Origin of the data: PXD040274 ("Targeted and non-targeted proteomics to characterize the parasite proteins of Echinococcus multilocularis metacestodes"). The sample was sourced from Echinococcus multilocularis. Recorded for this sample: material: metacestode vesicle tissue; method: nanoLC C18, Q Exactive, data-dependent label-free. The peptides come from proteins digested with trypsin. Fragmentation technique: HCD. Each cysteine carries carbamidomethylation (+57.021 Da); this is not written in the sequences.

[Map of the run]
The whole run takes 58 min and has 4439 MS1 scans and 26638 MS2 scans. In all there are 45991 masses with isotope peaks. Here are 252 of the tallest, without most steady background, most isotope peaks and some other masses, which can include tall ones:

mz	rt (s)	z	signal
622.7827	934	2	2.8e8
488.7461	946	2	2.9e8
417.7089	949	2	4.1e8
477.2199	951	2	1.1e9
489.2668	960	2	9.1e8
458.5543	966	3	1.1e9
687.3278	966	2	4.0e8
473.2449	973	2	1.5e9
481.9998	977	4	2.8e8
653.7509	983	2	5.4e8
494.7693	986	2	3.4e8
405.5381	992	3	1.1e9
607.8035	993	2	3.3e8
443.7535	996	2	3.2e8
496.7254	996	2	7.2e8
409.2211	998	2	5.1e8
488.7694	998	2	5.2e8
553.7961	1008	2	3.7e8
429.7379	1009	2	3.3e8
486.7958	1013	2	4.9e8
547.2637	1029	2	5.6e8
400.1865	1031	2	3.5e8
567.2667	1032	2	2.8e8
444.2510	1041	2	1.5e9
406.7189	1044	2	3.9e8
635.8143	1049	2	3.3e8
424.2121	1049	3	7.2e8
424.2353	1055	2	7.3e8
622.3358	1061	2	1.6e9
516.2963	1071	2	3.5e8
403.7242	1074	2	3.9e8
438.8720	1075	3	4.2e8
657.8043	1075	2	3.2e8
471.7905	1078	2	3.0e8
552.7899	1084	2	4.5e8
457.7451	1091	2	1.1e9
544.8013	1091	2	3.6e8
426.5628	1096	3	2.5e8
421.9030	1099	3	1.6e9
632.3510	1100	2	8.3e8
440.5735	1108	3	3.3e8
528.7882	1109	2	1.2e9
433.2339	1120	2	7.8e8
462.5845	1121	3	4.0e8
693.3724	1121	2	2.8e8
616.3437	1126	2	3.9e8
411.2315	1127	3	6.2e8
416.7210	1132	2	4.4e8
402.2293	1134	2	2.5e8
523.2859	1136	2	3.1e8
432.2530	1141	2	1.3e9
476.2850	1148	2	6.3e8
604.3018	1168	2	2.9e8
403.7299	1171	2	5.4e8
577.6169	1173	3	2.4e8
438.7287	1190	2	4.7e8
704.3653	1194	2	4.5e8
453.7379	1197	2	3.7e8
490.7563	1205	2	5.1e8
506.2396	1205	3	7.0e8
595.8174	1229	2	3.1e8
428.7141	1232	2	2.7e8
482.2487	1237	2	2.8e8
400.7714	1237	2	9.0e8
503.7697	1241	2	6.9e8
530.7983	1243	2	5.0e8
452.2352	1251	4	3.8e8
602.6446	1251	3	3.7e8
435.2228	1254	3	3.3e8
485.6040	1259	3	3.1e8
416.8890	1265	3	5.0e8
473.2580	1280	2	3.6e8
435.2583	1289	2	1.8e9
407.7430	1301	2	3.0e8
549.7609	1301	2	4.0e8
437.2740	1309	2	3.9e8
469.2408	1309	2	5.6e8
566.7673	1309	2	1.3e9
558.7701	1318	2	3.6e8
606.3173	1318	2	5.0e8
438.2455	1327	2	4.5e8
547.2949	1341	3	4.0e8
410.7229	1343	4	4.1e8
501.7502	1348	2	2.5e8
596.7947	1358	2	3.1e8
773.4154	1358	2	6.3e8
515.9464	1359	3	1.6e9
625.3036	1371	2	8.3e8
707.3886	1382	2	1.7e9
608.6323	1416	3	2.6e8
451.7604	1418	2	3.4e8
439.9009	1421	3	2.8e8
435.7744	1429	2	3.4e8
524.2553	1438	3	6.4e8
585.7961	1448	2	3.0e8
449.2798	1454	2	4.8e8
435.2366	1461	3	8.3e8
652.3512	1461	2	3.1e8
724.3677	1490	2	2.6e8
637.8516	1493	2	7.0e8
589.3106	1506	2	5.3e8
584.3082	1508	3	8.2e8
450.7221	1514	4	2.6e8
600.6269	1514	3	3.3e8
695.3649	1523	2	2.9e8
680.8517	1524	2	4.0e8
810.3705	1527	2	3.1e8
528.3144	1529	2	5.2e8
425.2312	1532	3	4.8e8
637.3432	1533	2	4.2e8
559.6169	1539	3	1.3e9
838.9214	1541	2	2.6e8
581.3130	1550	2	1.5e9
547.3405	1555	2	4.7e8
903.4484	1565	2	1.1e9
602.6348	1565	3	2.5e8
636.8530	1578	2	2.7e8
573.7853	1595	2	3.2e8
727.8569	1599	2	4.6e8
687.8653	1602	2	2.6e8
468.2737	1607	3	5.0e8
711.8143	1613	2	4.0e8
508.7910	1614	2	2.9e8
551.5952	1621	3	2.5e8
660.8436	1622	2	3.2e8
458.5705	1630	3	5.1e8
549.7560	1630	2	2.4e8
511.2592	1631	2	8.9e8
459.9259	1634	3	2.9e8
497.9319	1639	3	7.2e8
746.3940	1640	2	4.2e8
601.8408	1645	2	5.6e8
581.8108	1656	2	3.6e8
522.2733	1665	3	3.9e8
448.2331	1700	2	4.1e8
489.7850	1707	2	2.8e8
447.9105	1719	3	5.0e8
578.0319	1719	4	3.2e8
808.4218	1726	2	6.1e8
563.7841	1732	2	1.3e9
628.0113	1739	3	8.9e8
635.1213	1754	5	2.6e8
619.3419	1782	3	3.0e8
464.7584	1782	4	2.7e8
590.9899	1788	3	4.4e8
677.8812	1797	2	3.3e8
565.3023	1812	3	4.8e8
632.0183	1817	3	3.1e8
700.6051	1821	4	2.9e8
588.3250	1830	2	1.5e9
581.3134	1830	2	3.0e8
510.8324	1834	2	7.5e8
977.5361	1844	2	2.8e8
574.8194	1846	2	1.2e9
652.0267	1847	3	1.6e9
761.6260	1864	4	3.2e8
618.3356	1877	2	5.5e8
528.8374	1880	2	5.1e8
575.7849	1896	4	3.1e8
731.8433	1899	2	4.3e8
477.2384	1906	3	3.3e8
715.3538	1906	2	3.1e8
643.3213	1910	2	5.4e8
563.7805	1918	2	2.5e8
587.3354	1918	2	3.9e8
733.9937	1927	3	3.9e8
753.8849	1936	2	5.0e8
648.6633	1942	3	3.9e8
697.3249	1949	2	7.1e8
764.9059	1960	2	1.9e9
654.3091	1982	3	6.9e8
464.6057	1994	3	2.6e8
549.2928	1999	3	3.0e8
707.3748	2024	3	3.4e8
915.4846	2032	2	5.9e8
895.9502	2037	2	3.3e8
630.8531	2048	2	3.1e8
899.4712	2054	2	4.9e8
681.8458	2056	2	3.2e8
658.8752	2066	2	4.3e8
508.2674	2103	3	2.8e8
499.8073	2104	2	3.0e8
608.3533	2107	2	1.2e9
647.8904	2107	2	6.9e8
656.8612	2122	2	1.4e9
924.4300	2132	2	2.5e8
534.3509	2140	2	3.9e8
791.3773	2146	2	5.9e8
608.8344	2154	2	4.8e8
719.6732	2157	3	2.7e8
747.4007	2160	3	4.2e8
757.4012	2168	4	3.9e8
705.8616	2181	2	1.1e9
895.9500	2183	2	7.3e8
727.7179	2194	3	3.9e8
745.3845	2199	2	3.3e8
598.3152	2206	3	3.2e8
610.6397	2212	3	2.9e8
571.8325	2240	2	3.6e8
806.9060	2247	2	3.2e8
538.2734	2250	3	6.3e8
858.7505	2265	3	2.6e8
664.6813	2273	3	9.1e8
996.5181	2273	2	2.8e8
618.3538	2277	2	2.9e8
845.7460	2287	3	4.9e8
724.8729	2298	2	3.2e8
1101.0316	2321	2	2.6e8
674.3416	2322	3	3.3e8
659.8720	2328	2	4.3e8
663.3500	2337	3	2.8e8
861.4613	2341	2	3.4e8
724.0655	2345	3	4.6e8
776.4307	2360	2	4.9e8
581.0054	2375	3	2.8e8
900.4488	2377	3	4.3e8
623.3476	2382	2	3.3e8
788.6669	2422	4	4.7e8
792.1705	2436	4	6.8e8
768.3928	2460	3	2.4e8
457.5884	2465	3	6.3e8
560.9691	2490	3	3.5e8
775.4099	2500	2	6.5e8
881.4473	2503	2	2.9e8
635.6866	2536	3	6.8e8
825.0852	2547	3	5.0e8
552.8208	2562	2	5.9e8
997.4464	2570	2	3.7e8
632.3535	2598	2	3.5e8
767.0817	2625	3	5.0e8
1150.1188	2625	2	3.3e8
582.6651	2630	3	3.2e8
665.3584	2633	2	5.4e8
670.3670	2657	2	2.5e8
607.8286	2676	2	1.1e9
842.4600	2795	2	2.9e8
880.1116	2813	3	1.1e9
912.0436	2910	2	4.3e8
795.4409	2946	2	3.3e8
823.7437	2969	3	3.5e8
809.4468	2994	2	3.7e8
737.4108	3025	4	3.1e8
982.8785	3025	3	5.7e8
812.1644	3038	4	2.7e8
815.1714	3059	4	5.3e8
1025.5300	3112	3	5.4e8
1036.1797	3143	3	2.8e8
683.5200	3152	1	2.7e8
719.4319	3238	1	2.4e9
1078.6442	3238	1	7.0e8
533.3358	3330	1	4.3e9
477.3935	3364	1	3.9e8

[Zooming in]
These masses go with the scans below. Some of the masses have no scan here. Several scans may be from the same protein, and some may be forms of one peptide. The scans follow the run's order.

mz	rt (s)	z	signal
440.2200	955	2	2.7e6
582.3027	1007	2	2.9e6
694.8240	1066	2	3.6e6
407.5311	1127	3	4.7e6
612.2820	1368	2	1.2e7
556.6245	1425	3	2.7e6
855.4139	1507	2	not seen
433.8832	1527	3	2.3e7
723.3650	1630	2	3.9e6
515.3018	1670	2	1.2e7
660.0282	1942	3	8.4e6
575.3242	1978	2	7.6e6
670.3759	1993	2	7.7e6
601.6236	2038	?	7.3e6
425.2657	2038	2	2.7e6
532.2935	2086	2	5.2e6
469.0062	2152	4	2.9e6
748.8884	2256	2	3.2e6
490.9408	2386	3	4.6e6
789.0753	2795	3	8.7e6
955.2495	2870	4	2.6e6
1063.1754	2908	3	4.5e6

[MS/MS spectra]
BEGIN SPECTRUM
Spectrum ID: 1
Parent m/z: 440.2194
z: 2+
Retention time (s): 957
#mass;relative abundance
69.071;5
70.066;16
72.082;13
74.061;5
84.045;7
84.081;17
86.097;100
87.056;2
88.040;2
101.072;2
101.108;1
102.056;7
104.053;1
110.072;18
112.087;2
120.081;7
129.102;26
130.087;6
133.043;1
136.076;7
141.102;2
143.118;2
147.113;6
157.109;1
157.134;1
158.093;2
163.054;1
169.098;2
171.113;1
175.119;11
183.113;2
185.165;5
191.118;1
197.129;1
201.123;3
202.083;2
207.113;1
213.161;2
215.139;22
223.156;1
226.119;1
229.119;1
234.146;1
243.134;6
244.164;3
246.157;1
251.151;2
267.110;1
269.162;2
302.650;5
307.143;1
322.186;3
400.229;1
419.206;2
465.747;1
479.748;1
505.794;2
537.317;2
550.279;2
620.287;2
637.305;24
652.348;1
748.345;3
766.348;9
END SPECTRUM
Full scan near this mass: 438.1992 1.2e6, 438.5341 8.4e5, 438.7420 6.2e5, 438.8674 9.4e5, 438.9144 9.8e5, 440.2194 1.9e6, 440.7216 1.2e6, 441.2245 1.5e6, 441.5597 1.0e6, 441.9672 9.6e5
Explained peaks: [(175.119, "y1"), (322.186, "y2"), (550.279, "y4"), (637.305, "y5"), (766.348, "y6"), (243.134, "b2"), (157.109, "y1-H2O"), (158.093, "y1-NH3"), (419.206, "y3-NH3"), (748.345, "y6-H2O"), (215.139, "a2"), (202.083, "SN internal"), (84.045, "imm(E-H2O)"), (86.097, "imm(L/I)"), (87.056, "imm(N)"), (102.056, "imm(E)"), (112.087, "imm(R-NH3)"), (120.081, "imm(F)")]
Proposed sequence: IESNNFR [confident]

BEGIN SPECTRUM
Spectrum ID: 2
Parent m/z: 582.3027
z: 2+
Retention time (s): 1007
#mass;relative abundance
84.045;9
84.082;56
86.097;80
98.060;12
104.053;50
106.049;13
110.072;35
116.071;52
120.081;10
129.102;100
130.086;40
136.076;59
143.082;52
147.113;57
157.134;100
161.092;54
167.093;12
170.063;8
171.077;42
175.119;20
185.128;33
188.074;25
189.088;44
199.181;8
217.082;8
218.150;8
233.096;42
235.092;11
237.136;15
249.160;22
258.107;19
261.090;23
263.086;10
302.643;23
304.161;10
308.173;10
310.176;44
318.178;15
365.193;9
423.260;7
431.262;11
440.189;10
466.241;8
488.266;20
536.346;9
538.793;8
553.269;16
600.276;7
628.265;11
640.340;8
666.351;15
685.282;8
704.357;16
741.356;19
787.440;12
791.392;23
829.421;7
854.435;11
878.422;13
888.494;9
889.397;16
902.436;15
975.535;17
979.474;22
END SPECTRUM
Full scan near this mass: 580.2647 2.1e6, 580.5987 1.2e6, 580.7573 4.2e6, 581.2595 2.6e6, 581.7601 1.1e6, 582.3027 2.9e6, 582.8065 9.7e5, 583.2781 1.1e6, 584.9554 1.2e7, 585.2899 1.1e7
Explained peaks: [(147.113, "y1"), (318.178, "y3"), (431.262, "y4"), (704.357, "y7"), (791.392, "y8"), (878.422, "y9"), (979.474, "y10"), (185.128, "b2"), (129.102, "y1-H2O"), (130.086, "y1-NH3"), (157.134, "a2"), (84.045, "imm(E-H2O)"), (84.082, "imm(K-NH3)"), (86.097, "imm(L/I)")]
Proposed sequence: AITSSGSELGNK [probable]

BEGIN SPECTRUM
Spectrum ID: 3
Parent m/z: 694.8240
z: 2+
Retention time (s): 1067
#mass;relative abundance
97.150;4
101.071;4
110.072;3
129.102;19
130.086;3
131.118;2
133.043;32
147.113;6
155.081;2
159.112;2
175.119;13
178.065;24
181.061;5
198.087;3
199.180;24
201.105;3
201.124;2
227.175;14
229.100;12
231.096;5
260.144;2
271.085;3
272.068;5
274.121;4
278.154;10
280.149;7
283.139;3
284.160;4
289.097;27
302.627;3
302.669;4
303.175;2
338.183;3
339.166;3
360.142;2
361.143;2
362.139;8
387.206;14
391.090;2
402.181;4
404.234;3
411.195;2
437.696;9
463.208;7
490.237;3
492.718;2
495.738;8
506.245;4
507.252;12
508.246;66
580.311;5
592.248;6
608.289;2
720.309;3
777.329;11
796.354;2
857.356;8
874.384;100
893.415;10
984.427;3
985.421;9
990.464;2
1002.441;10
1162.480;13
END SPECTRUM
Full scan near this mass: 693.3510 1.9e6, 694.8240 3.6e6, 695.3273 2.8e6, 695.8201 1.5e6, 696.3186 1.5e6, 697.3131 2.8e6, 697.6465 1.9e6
Explained peaks: [(175.119, "y1"), (303.175, "y2"), (463.208, "y3"), (592.248, "y4"), (720.309, "y5"), (777.329, "y6"), (874.384, "y7"), (437.696, "y7²⁺"), (1002.441, "y8"), (1162.480, "y9"), (227.175, "b2"), (387.206, "b3"), (857.356, "y7-NH3"), (984.427, "y8-H2O"), (985.421, "y8-NH3"), (492.718, "y8-H2O²⁺"), (199.180, "a2"), (155.081, "PG internal"), (274.121, "LC internal"), (283.139, "QPG internal"), (289.097, "CQ internal"), (402.181, "LCQ internal"), (411.195, "QPGQ internal"), (101.071, "imm(Q)"), (133.043, "imm(C(cam))")]
Proposed sequence: LLCQPGQECQR [confident]

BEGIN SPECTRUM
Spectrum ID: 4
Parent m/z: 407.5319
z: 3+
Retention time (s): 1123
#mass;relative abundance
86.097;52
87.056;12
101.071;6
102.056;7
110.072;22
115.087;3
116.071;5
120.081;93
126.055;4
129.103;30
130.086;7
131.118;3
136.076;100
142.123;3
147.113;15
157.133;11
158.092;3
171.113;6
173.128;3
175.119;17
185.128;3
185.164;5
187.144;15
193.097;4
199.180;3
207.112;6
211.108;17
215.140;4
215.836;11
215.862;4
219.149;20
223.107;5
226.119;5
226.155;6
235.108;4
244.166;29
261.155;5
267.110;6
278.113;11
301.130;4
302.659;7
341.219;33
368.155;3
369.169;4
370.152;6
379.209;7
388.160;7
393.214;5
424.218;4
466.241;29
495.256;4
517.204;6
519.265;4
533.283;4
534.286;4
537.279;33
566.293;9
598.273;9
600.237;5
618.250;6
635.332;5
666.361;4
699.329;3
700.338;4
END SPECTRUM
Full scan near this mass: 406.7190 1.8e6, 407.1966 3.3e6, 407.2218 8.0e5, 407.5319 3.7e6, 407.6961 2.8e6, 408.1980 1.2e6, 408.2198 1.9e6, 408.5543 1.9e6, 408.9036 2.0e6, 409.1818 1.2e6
Explained peaks: [(147.113, "y1"), (244.166, "y2"), (341.219, "y3"), (171.113, "y3²⁺"), (388.160, "b3"), (517.204, "b4"), (618.250, "b5"), (129.103, "y1-H2O"), (130.086, "y1-NH3"), (226.155, "y2-H2O"), (370.152, "b3-H2O"), (600.237, "b5-H2O"), (223.107, "a2"), (267.110, "HE internal"), (301.130, "YH internal"), (368.155, "HET internal"), (87.056, "imm(N)"), (102.056, "imm(E)"), (110.072, "imm(H)"), (120.081, "imm(F)"), (136.076, "imm(Y)")]
Proposed sequence: SYHETFNPPK with an M+1 precursor [confident]

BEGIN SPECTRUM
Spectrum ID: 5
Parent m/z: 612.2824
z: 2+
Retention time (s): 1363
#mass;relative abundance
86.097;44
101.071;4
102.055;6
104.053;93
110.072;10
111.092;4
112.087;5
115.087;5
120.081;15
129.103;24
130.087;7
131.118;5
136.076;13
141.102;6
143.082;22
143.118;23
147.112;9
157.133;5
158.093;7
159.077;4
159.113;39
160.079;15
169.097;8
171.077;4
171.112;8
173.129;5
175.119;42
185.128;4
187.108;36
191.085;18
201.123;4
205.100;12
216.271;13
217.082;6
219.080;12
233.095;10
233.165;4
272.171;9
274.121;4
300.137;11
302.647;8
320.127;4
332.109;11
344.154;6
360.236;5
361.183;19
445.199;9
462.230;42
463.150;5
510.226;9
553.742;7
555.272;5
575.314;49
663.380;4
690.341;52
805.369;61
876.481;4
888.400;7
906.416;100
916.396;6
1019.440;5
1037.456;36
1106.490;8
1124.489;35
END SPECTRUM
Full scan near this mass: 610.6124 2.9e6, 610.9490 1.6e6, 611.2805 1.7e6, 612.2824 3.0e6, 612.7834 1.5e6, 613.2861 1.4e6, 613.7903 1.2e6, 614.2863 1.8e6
Explained peaks: [(175.119, "y1"), (361.183, "y3"), (462.230, "y4"), (575.314, "y5"), (690.341, "y6"), (805.369, "y7"), (906.416, "y8"), (1037.456, "y9"), (1124.489, "y10"), (187.108, "b2"), (158.093, "y1-NH3"), (344.154, "y3-NH3"), (888.400, "y8-H2O"), (1019.440, "y9-H2O"), (510.226, "y9-H2O²⁺"), (553.742, "y10-H2O²⁺"), (169.097, "b2-H2O"), (300.137, "b3-H2O"), (159.113, "a2"), (159.077, "TG internal"), (191.085, "SM-CO internal"), (205.100, "MT-CO internal"), (217.082, "TD internal"), (219.080, "SM internal"), (233.095, "MT internal"), (320.127, "SMT internal"), (332.109, "TDD internal"), (463.150, "MTDD internal"), (86.097, "imm(L/I)"), (102.055, "imm(E)"), (104.053, "imm(M)"), (112.087, "imm(R-NH3)")]
Proposed sequence: VSMTDDITGER [confident]

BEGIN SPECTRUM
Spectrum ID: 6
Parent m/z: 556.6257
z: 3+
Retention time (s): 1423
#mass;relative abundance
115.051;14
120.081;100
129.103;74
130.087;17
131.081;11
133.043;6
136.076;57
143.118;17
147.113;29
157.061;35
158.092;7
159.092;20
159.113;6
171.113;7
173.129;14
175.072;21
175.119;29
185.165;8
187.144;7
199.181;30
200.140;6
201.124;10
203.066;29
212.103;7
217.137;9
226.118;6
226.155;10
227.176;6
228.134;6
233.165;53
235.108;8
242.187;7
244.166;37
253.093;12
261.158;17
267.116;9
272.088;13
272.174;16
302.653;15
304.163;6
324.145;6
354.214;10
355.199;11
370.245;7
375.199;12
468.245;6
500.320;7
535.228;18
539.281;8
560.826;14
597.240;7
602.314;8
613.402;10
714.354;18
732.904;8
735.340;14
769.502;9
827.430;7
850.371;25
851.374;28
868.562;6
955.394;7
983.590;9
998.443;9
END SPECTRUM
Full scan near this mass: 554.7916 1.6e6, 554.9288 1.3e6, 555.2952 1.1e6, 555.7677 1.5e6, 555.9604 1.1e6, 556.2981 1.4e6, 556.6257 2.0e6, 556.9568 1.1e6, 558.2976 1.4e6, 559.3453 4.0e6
Explained peaks: [(147.113, "y1"), (244.166, "y2"), (500.320, "y4"), (613.402, "y5"), (769.502, "y7"), (868.562, "y8"), (983.590, "y9"), (560.826, "y10²⁺"), (732.904, "y13²⁺"), (203.066, "b2"), (955.394, "b9"), (129.103, "y1-H2O"), (130.087, "y1-NH3"), (226.155, "y2-H2O"), (354.214, "y3-H2O"), (355.199, "y3-NH3"), (272.088, "b3-H2O"), (175.072, "a2"), (370.245, "IKQ internal"), (159.092, "imm(W)")]
Proposed sequence: SDSAWHDVGVIKQPK with an M+1 precursor [confident]

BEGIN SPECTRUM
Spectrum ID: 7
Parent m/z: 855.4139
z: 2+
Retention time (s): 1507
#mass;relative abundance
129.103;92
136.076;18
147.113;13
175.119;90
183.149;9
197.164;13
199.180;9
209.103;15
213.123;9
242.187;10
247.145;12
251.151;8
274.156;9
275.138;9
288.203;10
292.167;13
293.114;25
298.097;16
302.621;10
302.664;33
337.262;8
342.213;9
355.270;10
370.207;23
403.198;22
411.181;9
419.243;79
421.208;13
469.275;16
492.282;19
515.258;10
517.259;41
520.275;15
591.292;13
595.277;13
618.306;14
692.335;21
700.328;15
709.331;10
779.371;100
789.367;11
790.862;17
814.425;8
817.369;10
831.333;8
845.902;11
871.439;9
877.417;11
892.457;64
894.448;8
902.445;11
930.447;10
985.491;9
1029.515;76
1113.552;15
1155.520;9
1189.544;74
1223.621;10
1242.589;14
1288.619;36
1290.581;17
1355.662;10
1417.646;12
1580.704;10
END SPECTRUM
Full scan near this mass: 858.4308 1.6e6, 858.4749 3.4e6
Explained peaks: [(175.119, "y1"), (288.203, "y2"), (419.243, "y3"), (591.292, "y5"), (692.335, "y6"), (779.371, "y7"), (892.457, "y8"), (1029.515, "y9"), (515.258, "y9²⁺"), (1189.544, "y10"), (595.277, "y10²⁺"), (1288.619, "y11"), (1417.646, "y12"), (709.331, "y12²⁺"), (1580.704, "y13"), (790.862, "y13²⁺"), (292.167, "b2"), (421.208, "b3"), (520.275, "b4"), (817.369, "b6"), (930.447, "b7"), (1290.581, "b11"), (700.328, "y12-H2O²⁺"), (274.156, "b2-H2O"), (275.138, "b2-NH3"), (403.198, "b3-H2O"), (492.282, "a4"), (789.367, "a6"), (845.902, "prec-H2O²⁺"), (251.151, "HL internal"), (293.114, "YE internal"), (298.097, "CH internal"), (411.181, "CHL internal"), (136.076, "imm(Y)")]
Proposed sequence: KYEVCHLSTGDMLR with an M+1 precursor [confident]

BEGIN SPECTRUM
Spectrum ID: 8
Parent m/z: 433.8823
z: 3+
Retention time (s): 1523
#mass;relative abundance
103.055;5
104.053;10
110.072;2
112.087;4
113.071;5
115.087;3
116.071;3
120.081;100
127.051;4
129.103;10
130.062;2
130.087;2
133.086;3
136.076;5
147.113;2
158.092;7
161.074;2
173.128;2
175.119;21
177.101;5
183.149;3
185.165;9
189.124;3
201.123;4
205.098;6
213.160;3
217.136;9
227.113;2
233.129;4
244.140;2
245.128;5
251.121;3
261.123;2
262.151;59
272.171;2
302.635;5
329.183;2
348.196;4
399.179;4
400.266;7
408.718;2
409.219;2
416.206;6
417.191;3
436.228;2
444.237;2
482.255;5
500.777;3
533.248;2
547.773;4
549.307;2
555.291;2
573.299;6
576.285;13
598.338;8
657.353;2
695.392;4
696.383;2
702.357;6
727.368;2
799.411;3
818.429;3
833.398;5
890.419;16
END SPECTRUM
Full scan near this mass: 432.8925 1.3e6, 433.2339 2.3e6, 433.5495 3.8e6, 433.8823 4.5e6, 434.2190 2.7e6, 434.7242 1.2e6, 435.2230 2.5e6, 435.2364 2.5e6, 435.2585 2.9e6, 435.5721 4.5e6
Explained peaks: -
Proposed sequence: unidentified

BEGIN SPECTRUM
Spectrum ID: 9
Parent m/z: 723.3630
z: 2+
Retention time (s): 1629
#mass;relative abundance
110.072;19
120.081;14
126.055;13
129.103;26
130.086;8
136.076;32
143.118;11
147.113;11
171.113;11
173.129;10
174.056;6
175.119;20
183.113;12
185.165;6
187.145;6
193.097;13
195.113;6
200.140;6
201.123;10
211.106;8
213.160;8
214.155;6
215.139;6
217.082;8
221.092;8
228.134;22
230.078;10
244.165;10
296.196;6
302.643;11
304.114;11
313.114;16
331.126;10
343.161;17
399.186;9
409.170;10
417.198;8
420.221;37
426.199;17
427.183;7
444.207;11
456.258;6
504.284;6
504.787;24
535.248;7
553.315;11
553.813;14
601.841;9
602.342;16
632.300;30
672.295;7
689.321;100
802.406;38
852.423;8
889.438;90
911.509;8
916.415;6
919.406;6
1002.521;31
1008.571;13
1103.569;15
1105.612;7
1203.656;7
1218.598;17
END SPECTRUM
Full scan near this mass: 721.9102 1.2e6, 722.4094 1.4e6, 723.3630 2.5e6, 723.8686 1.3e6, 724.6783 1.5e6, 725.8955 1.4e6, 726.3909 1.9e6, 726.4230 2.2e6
Explained peaks: [(175.119, "y1"), (420.221, "y4"), (535.248, "y5"), (632.300, "y6"), (689.321, "y7"), (802.406, "y8"), (889.438, "y9"), (1002.521, "y10"), (1103.569, "y11"), (1218.598, "y12"), (228.134, "b2"), (343.161, "b3"), (444.207, "b4"), (672.295, "y7-NH3"), (211.106, "b2-NH3"), (426.199, "b4-H2O"), (427.183, "b4-NH3"), (200.140, "a2"), (143.118, "LG-CO internal"), (171.113, "LG internal"), (173.129, "LS-CO internal"), (183.113, "LS-H2O internal"), (187.145, "TL-CO internal"), (201.123, "LS internal"), (215.139, "TL internal"), (217.082, "DT internal"), (230.078, "ND internal"), (304.114, "DTS internal"), (313.114, "NDT-H2O internal"), (331.126, "NDT internal"), (417.198, "DTLS internal")]
Proposed sequence: LNDTLSLGPDTSGR [confident]

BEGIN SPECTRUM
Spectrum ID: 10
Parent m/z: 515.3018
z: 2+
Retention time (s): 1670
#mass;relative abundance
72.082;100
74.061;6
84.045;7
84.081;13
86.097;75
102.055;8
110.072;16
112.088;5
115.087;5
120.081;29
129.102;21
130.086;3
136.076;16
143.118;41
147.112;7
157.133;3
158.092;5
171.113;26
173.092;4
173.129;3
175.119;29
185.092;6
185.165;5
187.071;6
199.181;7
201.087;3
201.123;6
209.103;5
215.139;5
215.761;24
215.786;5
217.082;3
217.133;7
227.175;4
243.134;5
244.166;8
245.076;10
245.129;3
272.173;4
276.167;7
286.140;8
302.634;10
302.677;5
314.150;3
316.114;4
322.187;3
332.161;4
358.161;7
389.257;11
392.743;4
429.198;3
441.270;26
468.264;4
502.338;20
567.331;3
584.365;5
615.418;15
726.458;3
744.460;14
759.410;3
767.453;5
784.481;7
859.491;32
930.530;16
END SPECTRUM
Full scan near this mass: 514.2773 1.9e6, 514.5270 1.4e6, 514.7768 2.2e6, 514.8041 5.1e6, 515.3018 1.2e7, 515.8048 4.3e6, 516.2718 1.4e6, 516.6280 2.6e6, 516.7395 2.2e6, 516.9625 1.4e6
Explained peaks: [(175.119, "y1"), (276.167, "y2"), (389.257, "y3"), (502.338, "y4"), (615.418, "y5"), (744.460, "y6"), (859.491, "y7"), (930.530, "y8"), (171.113, "b2"), (286.140, "b3"), (158.092, "y1-NH3"), (726.458, "y6-H2O"), (143.118, "a2"), (187.071, "AD internal"), (199.181, "LL-CO internal"), (215.139, "IT internal"), (217.082, "DE-CO internal"), (227.175, "LL internal"), (243.134, "EL internal"), (245.076, "DE internal"), (316.114, "ADE internal"), (358.161, "DEL internal"), (429.198, "ADEL internal"), (72.082, "imm(V)"), (74.061, "imm(T)"), (84.045, "imm(E-H2O)"), (86.097, "imm(L/I)"), (102.055, "imm(E)"), (112.088, "imm(R-NH3)")]
Proposed sequence: VADELLITR [confident]

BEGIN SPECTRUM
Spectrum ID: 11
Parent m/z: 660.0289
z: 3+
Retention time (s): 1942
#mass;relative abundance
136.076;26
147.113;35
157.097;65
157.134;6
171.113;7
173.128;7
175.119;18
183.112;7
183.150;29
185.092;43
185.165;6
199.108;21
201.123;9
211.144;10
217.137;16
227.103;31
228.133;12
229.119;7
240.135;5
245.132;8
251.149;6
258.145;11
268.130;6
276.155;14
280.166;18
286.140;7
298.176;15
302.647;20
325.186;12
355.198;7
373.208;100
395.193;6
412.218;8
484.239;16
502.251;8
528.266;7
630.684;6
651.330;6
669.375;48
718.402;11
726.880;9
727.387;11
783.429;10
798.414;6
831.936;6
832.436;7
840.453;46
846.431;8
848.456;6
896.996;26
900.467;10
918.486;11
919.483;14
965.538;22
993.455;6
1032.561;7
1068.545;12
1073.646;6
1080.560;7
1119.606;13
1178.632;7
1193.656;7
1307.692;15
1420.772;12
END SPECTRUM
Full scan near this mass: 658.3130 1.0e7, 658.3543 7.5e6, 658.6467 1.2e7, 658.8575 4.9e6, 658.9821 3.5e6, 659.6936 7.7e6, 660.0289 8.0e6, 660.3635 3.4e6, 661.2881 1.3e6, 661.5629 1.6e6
Explained peaks: [(147.113, "y1"), (276.155, "y2"), (373.208, "y3"), (502.251, "y4"), (900.467, "y8"), (669.375, "y12²⁺"), (783.429, "y14²⁺"), (840.453, "y15²⁺"), (896.996, "y16²⁺"), (630.684, "y17³⁺"), (185.092, "b2"), (298.176, "b3"), (412.218, "b4"), (258.145, "y2-H2O"), (355.198, "y3-H2O"), (484.239, "y4-H2O"), (831.936, "y15-NH3²⁺"), (280.166, "b3-H2O"), (395.193, "b4-NH3"), (157.097, "a2"), (183.150, "PL-CO internal"), (199.108, "EP-CO internal"), (201.123, "LD-CO internal"), (211.144, "PL internal"), (227.103, "EP internal"), (228.133, "LN internal"), (229.119, "LD internal"), (268.130, "PST-H2O internal"), (286.140, "PST internal"), (325.186, "PLN internal"), (528.266, "PSTIE internal"), (832.436, "y15-NH3²⁺+i")]
Proposed sequence: SPLNLDLRPAPSTIEPEK with an M+1 precursor [confident]

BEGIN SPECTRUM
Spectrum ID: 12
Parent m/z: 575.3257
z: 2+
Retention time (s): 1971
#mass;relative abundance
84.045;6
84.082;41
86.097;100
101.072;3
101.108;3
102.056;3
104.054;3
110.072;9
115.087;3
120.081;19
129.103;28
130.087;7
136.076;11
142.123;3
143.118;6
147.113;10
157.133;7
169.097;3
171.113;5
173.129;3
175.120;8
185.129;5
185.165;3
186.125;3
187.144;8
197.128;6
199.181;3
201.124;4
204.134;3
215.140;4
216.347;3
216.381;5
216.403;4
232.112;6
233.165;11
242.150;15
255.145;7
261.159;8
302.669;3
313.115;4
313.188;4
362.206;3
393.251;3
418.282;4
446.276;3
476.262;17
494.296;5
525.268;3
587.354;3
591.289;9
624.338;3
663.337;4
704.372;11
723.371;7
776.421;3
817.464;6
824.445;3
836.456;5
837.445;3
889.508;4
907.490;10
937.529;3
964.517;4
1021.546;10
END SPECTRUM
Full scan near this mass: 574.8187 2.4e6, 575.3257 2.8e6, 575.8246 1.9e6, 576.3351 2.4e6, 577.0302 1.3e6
Explained peaks: [(175.120, "y1"), (476.262, "y4"), (591.289, "y5"), (704.372, "y6"), (817.464, "y7"), (964.517, "y8"), (1021.546, "y9"), (186.125, "b2"), (446.276, "b4"), (255.145, "y2-NH3"), (169.097, "b2-NH3"), (101.108, "a1"), (418.282, "a4"), (84.082, "imm(K-NH3)"), (86.097, "imm(L/I)"), (120.081, "imm(F)")]
Proposed sequence: KGFILDGFPR [confident]

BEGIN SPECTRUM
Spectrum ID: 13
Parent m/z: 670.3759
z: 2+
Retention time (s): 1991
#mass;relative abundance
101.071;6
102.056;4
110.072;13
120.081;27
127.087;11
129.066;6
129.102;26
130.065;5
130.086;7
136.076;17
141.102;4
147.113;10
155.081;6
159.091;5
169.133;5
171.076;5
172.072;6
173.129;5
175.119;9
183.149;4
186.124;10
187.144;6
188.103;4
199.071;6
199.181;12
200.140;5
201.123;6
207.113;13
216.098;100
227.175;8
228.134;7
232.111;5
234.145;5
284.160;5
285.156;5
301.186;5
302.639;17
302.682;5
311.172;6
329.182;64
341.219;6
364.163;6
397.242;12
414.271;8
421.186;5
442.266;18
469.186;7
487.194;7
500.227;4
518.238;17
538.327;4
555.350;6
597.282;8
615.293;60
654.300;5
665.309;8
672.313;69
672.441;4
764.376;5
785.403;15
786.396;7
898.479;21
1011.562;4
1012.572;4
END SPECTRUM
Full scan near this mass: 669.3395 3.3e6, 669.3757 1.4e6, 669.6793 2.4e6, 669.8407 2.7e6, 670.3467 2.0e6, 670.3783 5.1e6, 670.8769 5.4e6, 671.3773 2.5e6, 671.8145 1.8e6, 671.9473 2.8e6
Explained peaks: [(147.113, "y1"), (364.163, "y3"), (421.186, "y4"), (518.238, "y5"), (615.293, "y6"), (672.313, "y7"), (785.403, "y8"), (898.479, "y9"), (1011.562, "y10"), (216.098, "b2"), (329.182, "b3"), (442.266, "b4"), (555.350, "b5"), (129.102, "y1-H2O"), (130.086, "y1-NH3"), (186.124, "y2-H2O"), (199.071, "b2-NH3"), (311.172, "b3-H2O"), (538.327, "b5-NH3"), (188.103, "a2"), (301.186, "a3"), (414.271, "a4"), (127.087, "GP-CO internal"), (155.081, "GP internal"), (199.181, "LI-CO internal"), (200.140, "NL-CO internal"), (227.175, "LI internal"), (228.134, "NL internal"), (341.219, "NLI internal"), (469.186, "PPGCG internal"), (1012.572, "y10+i")]
Proposed sequence: TNLILIGPPGCGK [confident]

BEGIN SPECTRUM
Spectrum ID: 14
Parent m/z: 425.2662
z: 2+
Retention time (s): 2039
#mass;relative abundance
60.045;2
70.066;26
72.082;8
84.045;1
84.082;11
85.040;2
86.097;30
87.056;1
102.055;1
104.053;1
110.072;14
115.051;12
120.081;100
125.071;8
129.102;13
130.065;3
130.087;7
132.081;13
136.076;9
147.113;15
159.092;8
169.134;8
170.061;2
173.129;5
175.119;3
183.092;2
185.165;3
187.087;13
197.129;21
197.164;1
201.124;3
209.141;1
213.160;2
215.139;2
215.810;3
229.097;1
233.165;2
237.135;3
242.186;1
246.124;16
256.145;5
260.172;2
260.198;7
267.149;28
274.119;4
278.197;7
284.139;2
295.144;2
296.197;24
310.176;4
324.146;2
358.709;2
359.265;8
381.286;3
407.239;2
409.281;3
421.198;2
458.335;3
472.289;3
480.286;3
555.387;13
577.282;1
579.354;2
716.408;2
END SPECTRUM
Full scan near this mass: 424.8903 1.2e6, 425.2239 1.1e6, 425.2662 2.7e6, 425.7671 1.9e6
Explained peaks: [(147.113, "y1"), (260.198, "y2"), (359.265, "y3"), (458.335, "y4"), (555.387, "y5"), (278.197, "y5²⁺"), (295.144, "b2"), (129.102, "y1-H2O"), (130.087, "y1-NH3"), (242.186, "y2-H2O"), (267.149, "a2"), (169.134, "PV-CO internal"), (185.165, "VI-CO internal"), (197.129, "PV internal"), (213.160, "VI internal"), (296.197, "PVV internal"), (409.281, "PVVI internal"), (70.066, "imm(P)"), (72.082, "imm(V)"), (84.082, "imm(K-NH3)"), (86.097, "imm(L/I)"), (120.081, "imm(F)")]
Proposed sequence: FFPVVIK [confident]

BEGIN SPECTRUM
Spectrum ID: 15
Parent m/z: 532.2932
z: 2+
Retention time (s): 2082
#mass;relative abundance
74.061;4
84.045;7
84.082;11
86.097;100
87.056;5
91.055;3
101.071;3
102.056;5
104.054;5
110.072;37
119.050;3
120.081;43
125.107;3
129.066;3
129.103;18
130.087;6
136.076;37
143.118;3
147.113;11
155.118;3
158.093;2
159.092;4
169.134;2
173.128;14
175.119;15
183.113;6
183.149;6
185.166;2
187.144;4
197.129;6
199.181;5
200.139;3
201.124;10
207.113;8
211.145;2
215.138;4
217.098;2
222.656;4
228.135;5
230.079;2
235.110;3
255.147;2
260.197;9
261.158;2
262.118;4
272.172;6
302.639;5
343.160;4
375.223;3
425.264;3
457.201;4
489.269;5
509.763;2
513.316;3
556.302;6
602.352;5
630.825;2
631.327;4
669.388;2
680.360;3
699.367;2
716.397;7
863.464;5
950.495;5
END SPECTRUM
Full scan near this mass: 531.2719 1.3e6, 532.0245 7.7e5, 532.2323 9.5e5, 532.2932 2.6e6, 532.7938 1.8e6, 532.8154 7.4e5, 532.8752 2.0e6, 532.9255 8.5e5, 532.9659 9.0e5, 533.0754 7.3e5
Explained peaks: [(147.113, "y1"), (260.197, "y2"), (375.223, "y3"), (489.269, "y4"), (602.352, "y5"), (716.397, "y6"), (863.464, "y7"), (950.495, "y8"), (201.124, "b2"), (129.103, "y1-H2O"), (130.087, "y1-NH3"), (699.367, "y6-NH3"), (183.113, "b2-H2O"), (173.128, "a2"), (200.139, "NL-CO internal"), (207.113, "SF-CO internal"), (217.098, "SF-H2O internal"), (228.135, "NL internal"), (230.079, "ND internal"), (235.110, "SF internal"), (262.118, "FN internal"), (343.160, "LND internal"), (84.082, "imm(K-NH3)"), (86.097, "imm(L/I)"), (87.056, "imm(N)"), (120.081, "imm(F)")]
Proposed sequence: LSFNLNDIK [confident]

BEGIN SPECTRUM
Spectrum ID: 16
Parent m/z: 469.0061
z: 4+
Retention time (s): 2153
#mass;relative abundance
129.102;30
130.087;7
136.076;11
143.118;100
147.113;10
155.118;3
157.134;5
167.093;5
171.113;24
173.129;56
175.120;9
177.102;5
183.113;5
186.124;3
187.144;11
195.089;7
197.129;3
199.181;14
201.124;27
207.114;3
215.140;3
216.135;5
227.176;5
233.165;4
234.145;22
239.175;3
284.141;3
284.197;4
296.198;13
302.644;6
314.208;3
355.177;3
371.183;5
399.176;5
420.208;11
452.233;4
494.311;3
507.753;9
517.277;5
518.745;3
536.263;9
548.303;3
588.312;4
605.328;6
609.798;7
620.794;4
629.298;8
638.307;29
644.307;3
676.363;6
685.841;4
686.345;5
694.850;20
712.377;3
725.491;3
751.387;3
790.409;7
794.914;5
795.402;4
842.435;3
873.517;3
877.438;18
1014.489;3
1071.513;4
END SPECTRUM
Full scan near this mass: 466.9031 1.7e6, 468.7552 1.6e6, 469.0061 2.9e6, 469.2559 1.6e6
Explained peaks: [(147.113, "y1"), (234.145, "y2"), (420.208, "y4"), (548.303, "y5"), (605.328, "y6"), (676.363, "y7"), (790.409, "y8"), (877.438, "y9"), (1014.489, "y10"), (507.753, "y10²⁺"), (1071.513, "y11"), (536.263, "y11²⁺"), (609.798, "y12²⁺"), (638.307, "y13²⁺"), (694.850, "y14²⁺"), (751.387, "y15²⁺"), (794.914, "y16²⁺"), (171.113, "b2"), (284.197, "b3"), (129.102, "y1-H2O"), (130.087, "y1-NH3"), (216.135, "y2-H2O"), (629.298, "y13-H2O²⁺"), (685.841, "y14-H2O²⁺"), (143.118, "a2"), (167.093, "GH-CO internal"), (173.129, "LS-CO internal"), (183.113, "LS-H2O internal"), (186.124, "GK internal"), (195.089, "GH internal"), (199.181, "IL-CO internal"), (201.124, "LS internal"), (227.176, "IL internal"), (296.198, "ILS-H2O internal"), (314.208, "ILS internal"), (399.176, "GFGH internal"), (686.345, "y14-H2O²⁺+i")]
Proposed sequence: GILSLLGFGHSNAGKGESK with an M+1 precursor [confident]

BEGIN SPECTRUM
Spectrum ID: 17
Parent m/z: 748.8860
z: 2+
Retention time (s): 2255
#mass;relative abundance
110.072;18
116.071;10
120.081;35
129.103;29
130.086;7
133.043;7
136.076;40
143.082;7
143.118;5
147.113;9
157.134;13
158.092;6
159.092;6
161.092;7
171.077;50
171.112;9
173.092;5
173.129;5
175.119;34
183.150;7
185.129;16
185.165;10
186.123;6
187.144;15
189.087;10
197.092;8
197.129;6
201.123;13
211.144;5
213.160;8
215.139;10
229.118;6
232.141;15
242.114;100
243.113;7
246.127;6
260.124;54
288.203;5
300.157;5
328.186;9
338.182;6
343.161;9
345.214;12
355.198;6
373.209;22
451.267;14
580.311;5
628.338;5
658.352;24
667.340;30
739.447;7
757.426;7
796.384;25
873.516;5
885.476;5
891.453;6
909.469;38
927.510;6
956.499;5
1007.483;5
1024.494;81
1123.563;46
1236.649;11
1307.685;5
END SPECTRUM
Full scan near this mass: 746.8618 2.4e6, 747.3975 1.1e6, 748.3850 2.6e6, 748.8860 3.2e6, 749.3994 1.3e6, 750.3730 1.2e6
Explained peaks: [(175.119, "y1"), (288.203, "y2"), (451.267, "y3"), (580.311, "y4"), (667.340, "y5"), (796.384, "y6"), (909.469, "y7"), (1024.494, "y8"), (1123.563, "y9"), (1236.649, "y10"), (1307.685, "y11"), (189.087, "b2"), (260.124, "b3"), (373.209, "b4"), (158.092, "y1-NH3"), (891.453, "y7-H2O"), (171.077, "b2-H2O"), (242.114, "b3-H2O"), (355.198, "b4-H2O"), (161.092, "a2"), (345.214, "a4"), (157.134, "AL-CO internal"), (173.092, "TA internal"), (185.129, "AL internal"), (185.165, "LV-CO internal"), (201.123, "DL-CO internal"), (213.160, "LV internal"), (229.118, "DL internal"), (328.186, "LVD internal"), (136.076, "imm(Y)")]
Proposed sequence: STALVDLESEYIR with an M+1 precursor [confident]

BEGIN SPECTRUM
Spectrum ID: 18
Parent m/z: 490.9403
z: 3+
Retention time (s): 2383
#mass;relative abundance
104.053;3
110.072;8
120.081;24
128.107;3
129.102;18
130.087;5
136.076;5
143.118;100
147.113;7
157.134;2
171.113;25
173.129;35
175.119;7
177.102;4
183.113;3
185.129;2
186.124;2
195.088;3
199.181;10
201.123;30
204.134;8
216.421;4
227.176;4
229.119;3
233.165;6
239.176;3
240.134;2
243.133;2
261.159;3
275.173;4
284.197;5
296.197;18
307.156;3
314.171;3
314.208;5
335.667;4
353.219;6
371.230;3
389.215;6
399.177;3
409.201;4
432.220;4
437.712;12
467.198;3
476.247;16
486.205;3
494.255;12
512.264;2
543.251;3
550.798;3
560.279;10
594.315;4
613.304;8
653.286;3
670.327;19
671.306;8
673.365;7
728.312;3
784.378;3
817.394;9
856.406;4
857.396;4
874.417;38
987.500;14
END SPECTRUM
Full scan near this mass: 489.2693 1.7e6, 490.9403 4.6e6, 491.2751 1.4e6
Explained peaks: [(147.113, "y1"), (204.134, "y2"), (275.173, "y3"), (389.215, "y4"), (476.247, "y5"), (613.304, "y6"), (307.156, "y6²⁺"), (670.327, "y7"), (335.667, "y7²⁺"), (817.394, "y8"), (409.201, "y8²⁺"), (874.417, "y9"), (437.712, "y9²⁺"), (987.500, "y10"), (494.255, "y10²⁺"), (550.798, "y11²⁺"), (594.315, "y12²⁺"), (171.113, "b2"), (284.197, "b3"), (371.230, "b4"), (129.102, "y1-H2O"), (130.087, "y1-NH3"), (186.124, "y2-H2O"), (856.406, "y9-H2O"), (857.396, "y9-NH3"), (353.219, "b4-H2O"), (143.118, "a2"), (173.129, "LS-CO internal"), (183.113, "LS-H2O internal"), (195.088, "GH internal"), (199.181, "IL-CO internal"), (201.123, "LS internal"), (227.176, "IL internal"), (296.197, "ILS-H2O internal"), (314.208, "ILS internal"), (399.177, "GFGH internal"), (110.072, "imm(H)"), (120.081, "imm(F)")]
Proposed sequence: GILSLLGFGHSNAGK [confident]
Further peaks fit a co-eluting peptide: IAELEMLLQQER (3+), giving y1 175.119, b2 185.129, b3 314.171, y3 432.220, y4 560.279, y5 673.365

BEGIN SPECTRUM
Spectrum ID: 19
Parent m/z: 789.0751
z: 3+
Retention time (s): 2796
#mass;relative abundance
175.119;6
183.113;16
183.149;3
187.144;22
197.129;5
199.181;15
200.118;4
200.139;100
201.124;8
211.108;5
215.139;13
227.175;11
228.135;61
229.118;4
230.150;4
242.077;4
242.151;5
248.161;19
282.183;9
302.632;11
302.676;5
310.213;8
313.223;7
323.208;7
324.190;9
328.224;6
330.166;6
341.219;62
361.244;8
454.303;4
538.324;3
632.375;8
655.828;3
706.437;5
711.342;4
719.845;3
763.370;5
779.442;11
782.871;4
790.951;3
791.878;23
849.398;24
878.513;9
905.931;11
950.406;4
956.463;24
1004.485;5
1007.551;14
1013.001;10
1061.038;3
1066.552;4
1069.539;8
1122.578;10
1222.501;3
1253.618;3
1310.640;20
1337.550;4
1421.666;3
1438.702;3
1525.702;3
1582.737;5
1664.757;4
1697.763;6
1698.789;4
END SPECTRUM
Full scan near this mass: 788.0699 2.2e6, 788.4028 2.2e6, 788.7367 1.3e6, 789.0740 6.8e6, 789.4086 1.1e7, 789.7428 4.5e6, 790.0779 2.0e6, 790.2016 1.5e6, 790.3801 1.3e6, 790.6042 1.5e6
Explained peaks: [(248.161, "y2"), (361.244, "y3"), (632.375, "y5"), (779.442, "y6"), (878.513, "y7"), (1007.551, "y8"), (1122.578, "y9"), (1253.618, "y10"), (1310.640, "y11"), (655.828, "y11²⁺"), (1438.702, "y12"), (719.845, "y12²⁺"), (763.370, "y13²⁺"), (1582.737, "y14"), (791.878, "y14²⁺"), (1697.763, "y15"), (849.398, "y15²⁺"), (905.931, "y16²⁺"), (956.463, "y17²⁺"), (1013.001, "y18²⁺"), (1069.539, "y19²⁺"), (228.135, "b2"), (341.219, "b3"), (454.303, "b4"), (230.150, "y2-H2O"), (1421.666, "y12-NH3"), (711.342, "y12-NH3²⁺"), (782.871, "y14-H2O²⁺"), (1004.485, "y18-NH3²⁺"), (1061.038, "y19-NH3²⁺"), (211.108, "b2-NH3"), (323.208, "b3-H2O"), (324.190, "b3-NH3"), (538.324, "b5-NH3"), (200.139, "a2"), (313.223, "a3"), (187.144, "LT-CO internal"), (197.129, "LT-H2O internal"), (199.181, "LL-CO internal"), (201.124, "LD-CO internal"), (215.139, "LT internal"), (227.175, "LL internal"), (229.118, "LD internal"), (310.213, "LLT-H2O internal"), (328.224, "LLT internal"), (330.166, "TLD internal")]
Proposed sequence: NLLLTLDGSQGMDEVFRDITK [confident]

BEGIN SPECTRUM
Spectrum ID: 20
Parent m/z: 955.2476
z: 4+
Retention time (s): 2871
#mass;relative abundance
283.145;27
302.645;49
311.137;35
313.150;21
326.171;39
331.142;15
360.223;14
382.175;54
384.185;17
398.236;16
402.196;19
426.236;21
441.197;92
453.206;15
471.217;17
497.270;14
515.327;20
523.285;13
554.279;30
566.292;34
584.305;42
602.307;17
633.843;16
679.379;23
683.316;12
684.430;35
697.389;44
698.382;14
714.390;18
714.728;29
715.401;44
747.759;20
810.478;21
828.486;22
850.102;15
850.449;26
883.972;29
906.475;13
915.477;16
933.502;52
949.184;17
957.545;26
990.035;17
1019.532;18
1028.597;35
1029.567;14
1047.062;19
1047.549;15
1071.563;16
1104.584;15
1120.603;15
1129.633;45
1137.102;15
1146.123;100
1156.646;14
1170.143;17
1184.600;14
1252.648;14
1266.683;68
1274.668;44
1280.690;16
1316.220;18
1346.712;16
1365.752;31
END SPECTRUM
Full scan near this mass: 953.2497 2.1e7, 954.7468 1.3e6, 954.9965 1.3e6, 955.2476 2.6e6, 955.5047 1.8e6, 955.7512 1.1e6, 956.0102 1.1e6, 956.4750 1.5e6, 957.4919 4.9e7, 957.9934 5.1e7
Explained peaks: [(515.327, "y5"), (957.545, "y9"), (1028.597, "y10"), (1129.633, "y11"), (1266.683, "y12"), (633.843, "y12²⁺"), (883.972, "y17²⁺"), (933.502, "y18²⁺"), (990.035, "y19²⁺"), (1047.062, "y20²⁺"), (698.382, "y20³⁺"), (1146.123, "y22²⁺"), (1274.668, "y24²⁺"), (850.102, "y24³⁺"), (402.196, "b5"), (602.307, "b7"), (715.401, "b8"), (828.486, "b9"), (1365.752, "b14"), (1137.102, "y22-H2O²⁺"), (384.185, "b5-H2O"), (497.270, "b6-H2O"), (584.305, "b7-H2O"), (697.389, "b8-H2O"), (810.478, "b9-H2O"), (313.150, "PTN internal"), (326.171, "LPD internal"), (331.142, "VCA internal"), (426.236, "PTNI internal"), (441.197, "PDID internal"), (683.316, "PCPTNI internal")]
Proposed sequence: ISGSGLSILPDIDPCPTNIVCAGIVHTASQQVGVLAR with an M+2 precursor [probable]

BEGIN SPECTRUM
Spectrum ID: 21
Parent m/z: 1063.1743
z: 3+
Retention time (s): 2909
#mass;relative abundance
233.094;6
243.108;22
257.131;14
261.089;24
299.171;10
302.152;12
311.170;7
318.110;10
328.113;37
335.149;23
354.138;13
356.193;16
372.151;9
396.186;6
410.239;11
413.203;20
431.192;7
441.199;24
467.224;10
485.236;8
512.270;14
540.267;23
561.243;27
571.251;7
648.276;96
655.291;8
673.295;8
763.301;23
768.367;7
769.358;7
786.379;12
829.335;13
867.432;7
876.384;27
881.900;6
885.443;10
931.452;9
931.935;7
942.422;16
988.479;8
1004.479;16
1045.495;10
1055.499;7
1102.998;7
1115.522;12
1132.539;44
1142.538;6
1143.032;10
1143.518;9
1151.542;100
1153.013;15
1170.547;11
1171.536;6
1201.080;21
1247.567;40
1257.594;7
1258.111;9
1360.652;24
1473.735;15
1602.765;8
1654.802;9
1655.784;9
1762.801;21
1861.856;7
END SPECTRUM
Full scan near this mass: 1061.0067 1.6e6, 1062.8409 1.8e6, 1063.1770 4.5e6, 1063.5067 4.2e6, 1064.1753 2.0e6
Explained peaks: [(335.149, "y2"), (561.243, "y4"), (648.276, "y5"), (763.301, "y6"), (876.384, "y7"), (1004.479, "y8"), (1132.539, "y9"), (1247.567, "y10"), (1360.652, "y11"), (1473.735, "y12"), (1602.765, "y13"), (1762.801, "y14"), (881.900, "y14²⁺"), (1861.856, "y15"), (931.452, "y15²⁺"), (1045.495, "y17²⁺"), (1102.998, "y18²⁺"), (1151.542, "y19²⁺"), (1201.080, "y20²⁺"), (1257.594, "y21²⁺"), (302.152, "b3"), (431.192, "b4"), (673.295, "b7"), (786.379, "b8"), (885.443, "b9"), (1115.522, "y9-NH3"), (1142.538, "y19-H2O²⁺"), (1143.032, "y19-NH3²⁺"), (655.291, "b7-H2O"), (768.367, "b8-H2O"), (769.358, "b8-NH3"), (867.432, "b9-H2O"), (233.094, "ME-CO internal"), (243.108, "GGQ internal"), (261.089, "ME internal"), (299.171, "GQL internal"), (318.110, "MEG internal"), (328.113, "PDD internal"), (356.193, "GGQL internal"), (372.151, "EGGQ internal"), (413.203, "LDSP internal"), (441.199, "PDDI internal"), (540.267, "PDDIV internal")]
Proposed sequence: GLMEGGQLVPDDIVCELIDQKLDSPECR with an M+1 precursor [confident]

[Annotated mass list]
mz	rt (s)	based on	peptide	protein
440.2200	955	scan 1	IESNNFR	AP-2 complex subunit alpha (A0A068YKU8)
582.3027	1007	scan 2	AITSSGSELGNK	Adenylate kinase 2 mitochondrial (A0A068XXP8)
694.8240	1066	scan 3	LLCQPGQECQR	AP-2 complex subunit alpha (A0A068YKU8)
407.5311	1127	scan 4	SYHETFNPPK with an M+1 precursor	Adenylate kinase 2 mitochondrial (A0A068XXP8)
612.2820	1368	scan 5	VSMTDDITGER	Adenylate kinase 2 mitochondrial (A0A068XXP8)
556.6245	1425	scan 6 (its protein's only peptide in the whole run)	SDSAWHDVGVIKQPK with an M+1 precursor	Host cell factor 1 (A0A068YEI7) (rests on one peptide)
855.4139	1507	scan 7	KYEVCHLSTGDMLR with an M+1 precursor	Adenylate kinase 2 mitochondrial (A0A068XXP8)
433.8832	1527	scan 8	unlabelled	-
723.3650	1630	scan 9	LNDTLSLGPDTSGR	GTP binding protein 1 (A0A068YFI4)
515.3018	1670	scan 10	VADELLITR	Adenylate kinase 2 mitochondrial (A0A068XXP8)
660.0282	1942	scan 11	SPLNLDLRPAPSTIEPEK with an M+1 precursor	AP-2 complex subunit alpha (A0A068YKU8)
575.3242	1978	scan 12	KGFILDGFPR	Adenylate kinase 2 mitochondrial (A0A068XXP8)
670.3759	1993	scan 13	TNLILIGPPGCGK	Adenylate kinase 2 mitochondrial (A0A068XXP8)
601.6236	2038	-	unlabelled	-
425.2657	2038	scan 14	FFPVVIK	GTP binding protein 1 (A0A068YFI4)
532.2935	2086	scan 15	LSFNLNDIK	AP-2 complex subunit alpha (A0A068YKU8)
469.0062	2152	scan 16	GILSLLGFGHSNAGKGESK with an M+1 precursor	Adenylate kinase 2 mitochondrial (A0A068XXP8)
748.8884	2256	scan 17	STALVDLESEYIR with an M+1 precursor	AP-2 complex subunit alpha (A0A068YKU8)
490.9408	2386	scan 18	GILSLLGFGHSNAGK	Adenylate kinase 2 mitochondrial (A0A068XXP8)
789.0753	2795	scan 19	NLLLTLDGSQGMDEVFRDITK	Adenylate kinase 2 mitochondrial (A0A068XXP8)
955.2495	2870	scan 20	ISGSGLSILPDIDPCPTNIVCAGIVHTASQQVGVLAR with an M+2 precursor	AP-2 complex subunit alpha (A0A068YKU8)
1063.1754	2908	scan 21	GLMEGGQLVPDDIVCELIDQKLDSPECR with an M+1 precursor	Adenylate kinase 2 mitochondrial (A0A068XXP8)

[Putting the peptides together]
- Scans 1, 3, 11, 15, 17 and 20: 6 peptides of AP-2 complex subunit alpha (EmuJ_001050200, A0A068YKU8). These scans cover residues 717-729, 790-807, 868-878, 884-892 and 895-938 of its 961 residues.
- Scans 2, 4, 5, 7, 10, 12, 13, 16, 18, 19 and 21: 11 peptides of Adenylate kinase 2 mitochondrial (EmuJ_000421700, A0A068XXP8). These scans cover residues 2-33, 43-68, 71-108, 135-143, 156-176 and 210-230 of its 236 residues.
- Scans 9 and 14: 2 peptides of GTP binding protein 1 (EmuJ_001129300, A0A068YFI4). These scans cover residues 487-507 of its 682 residues.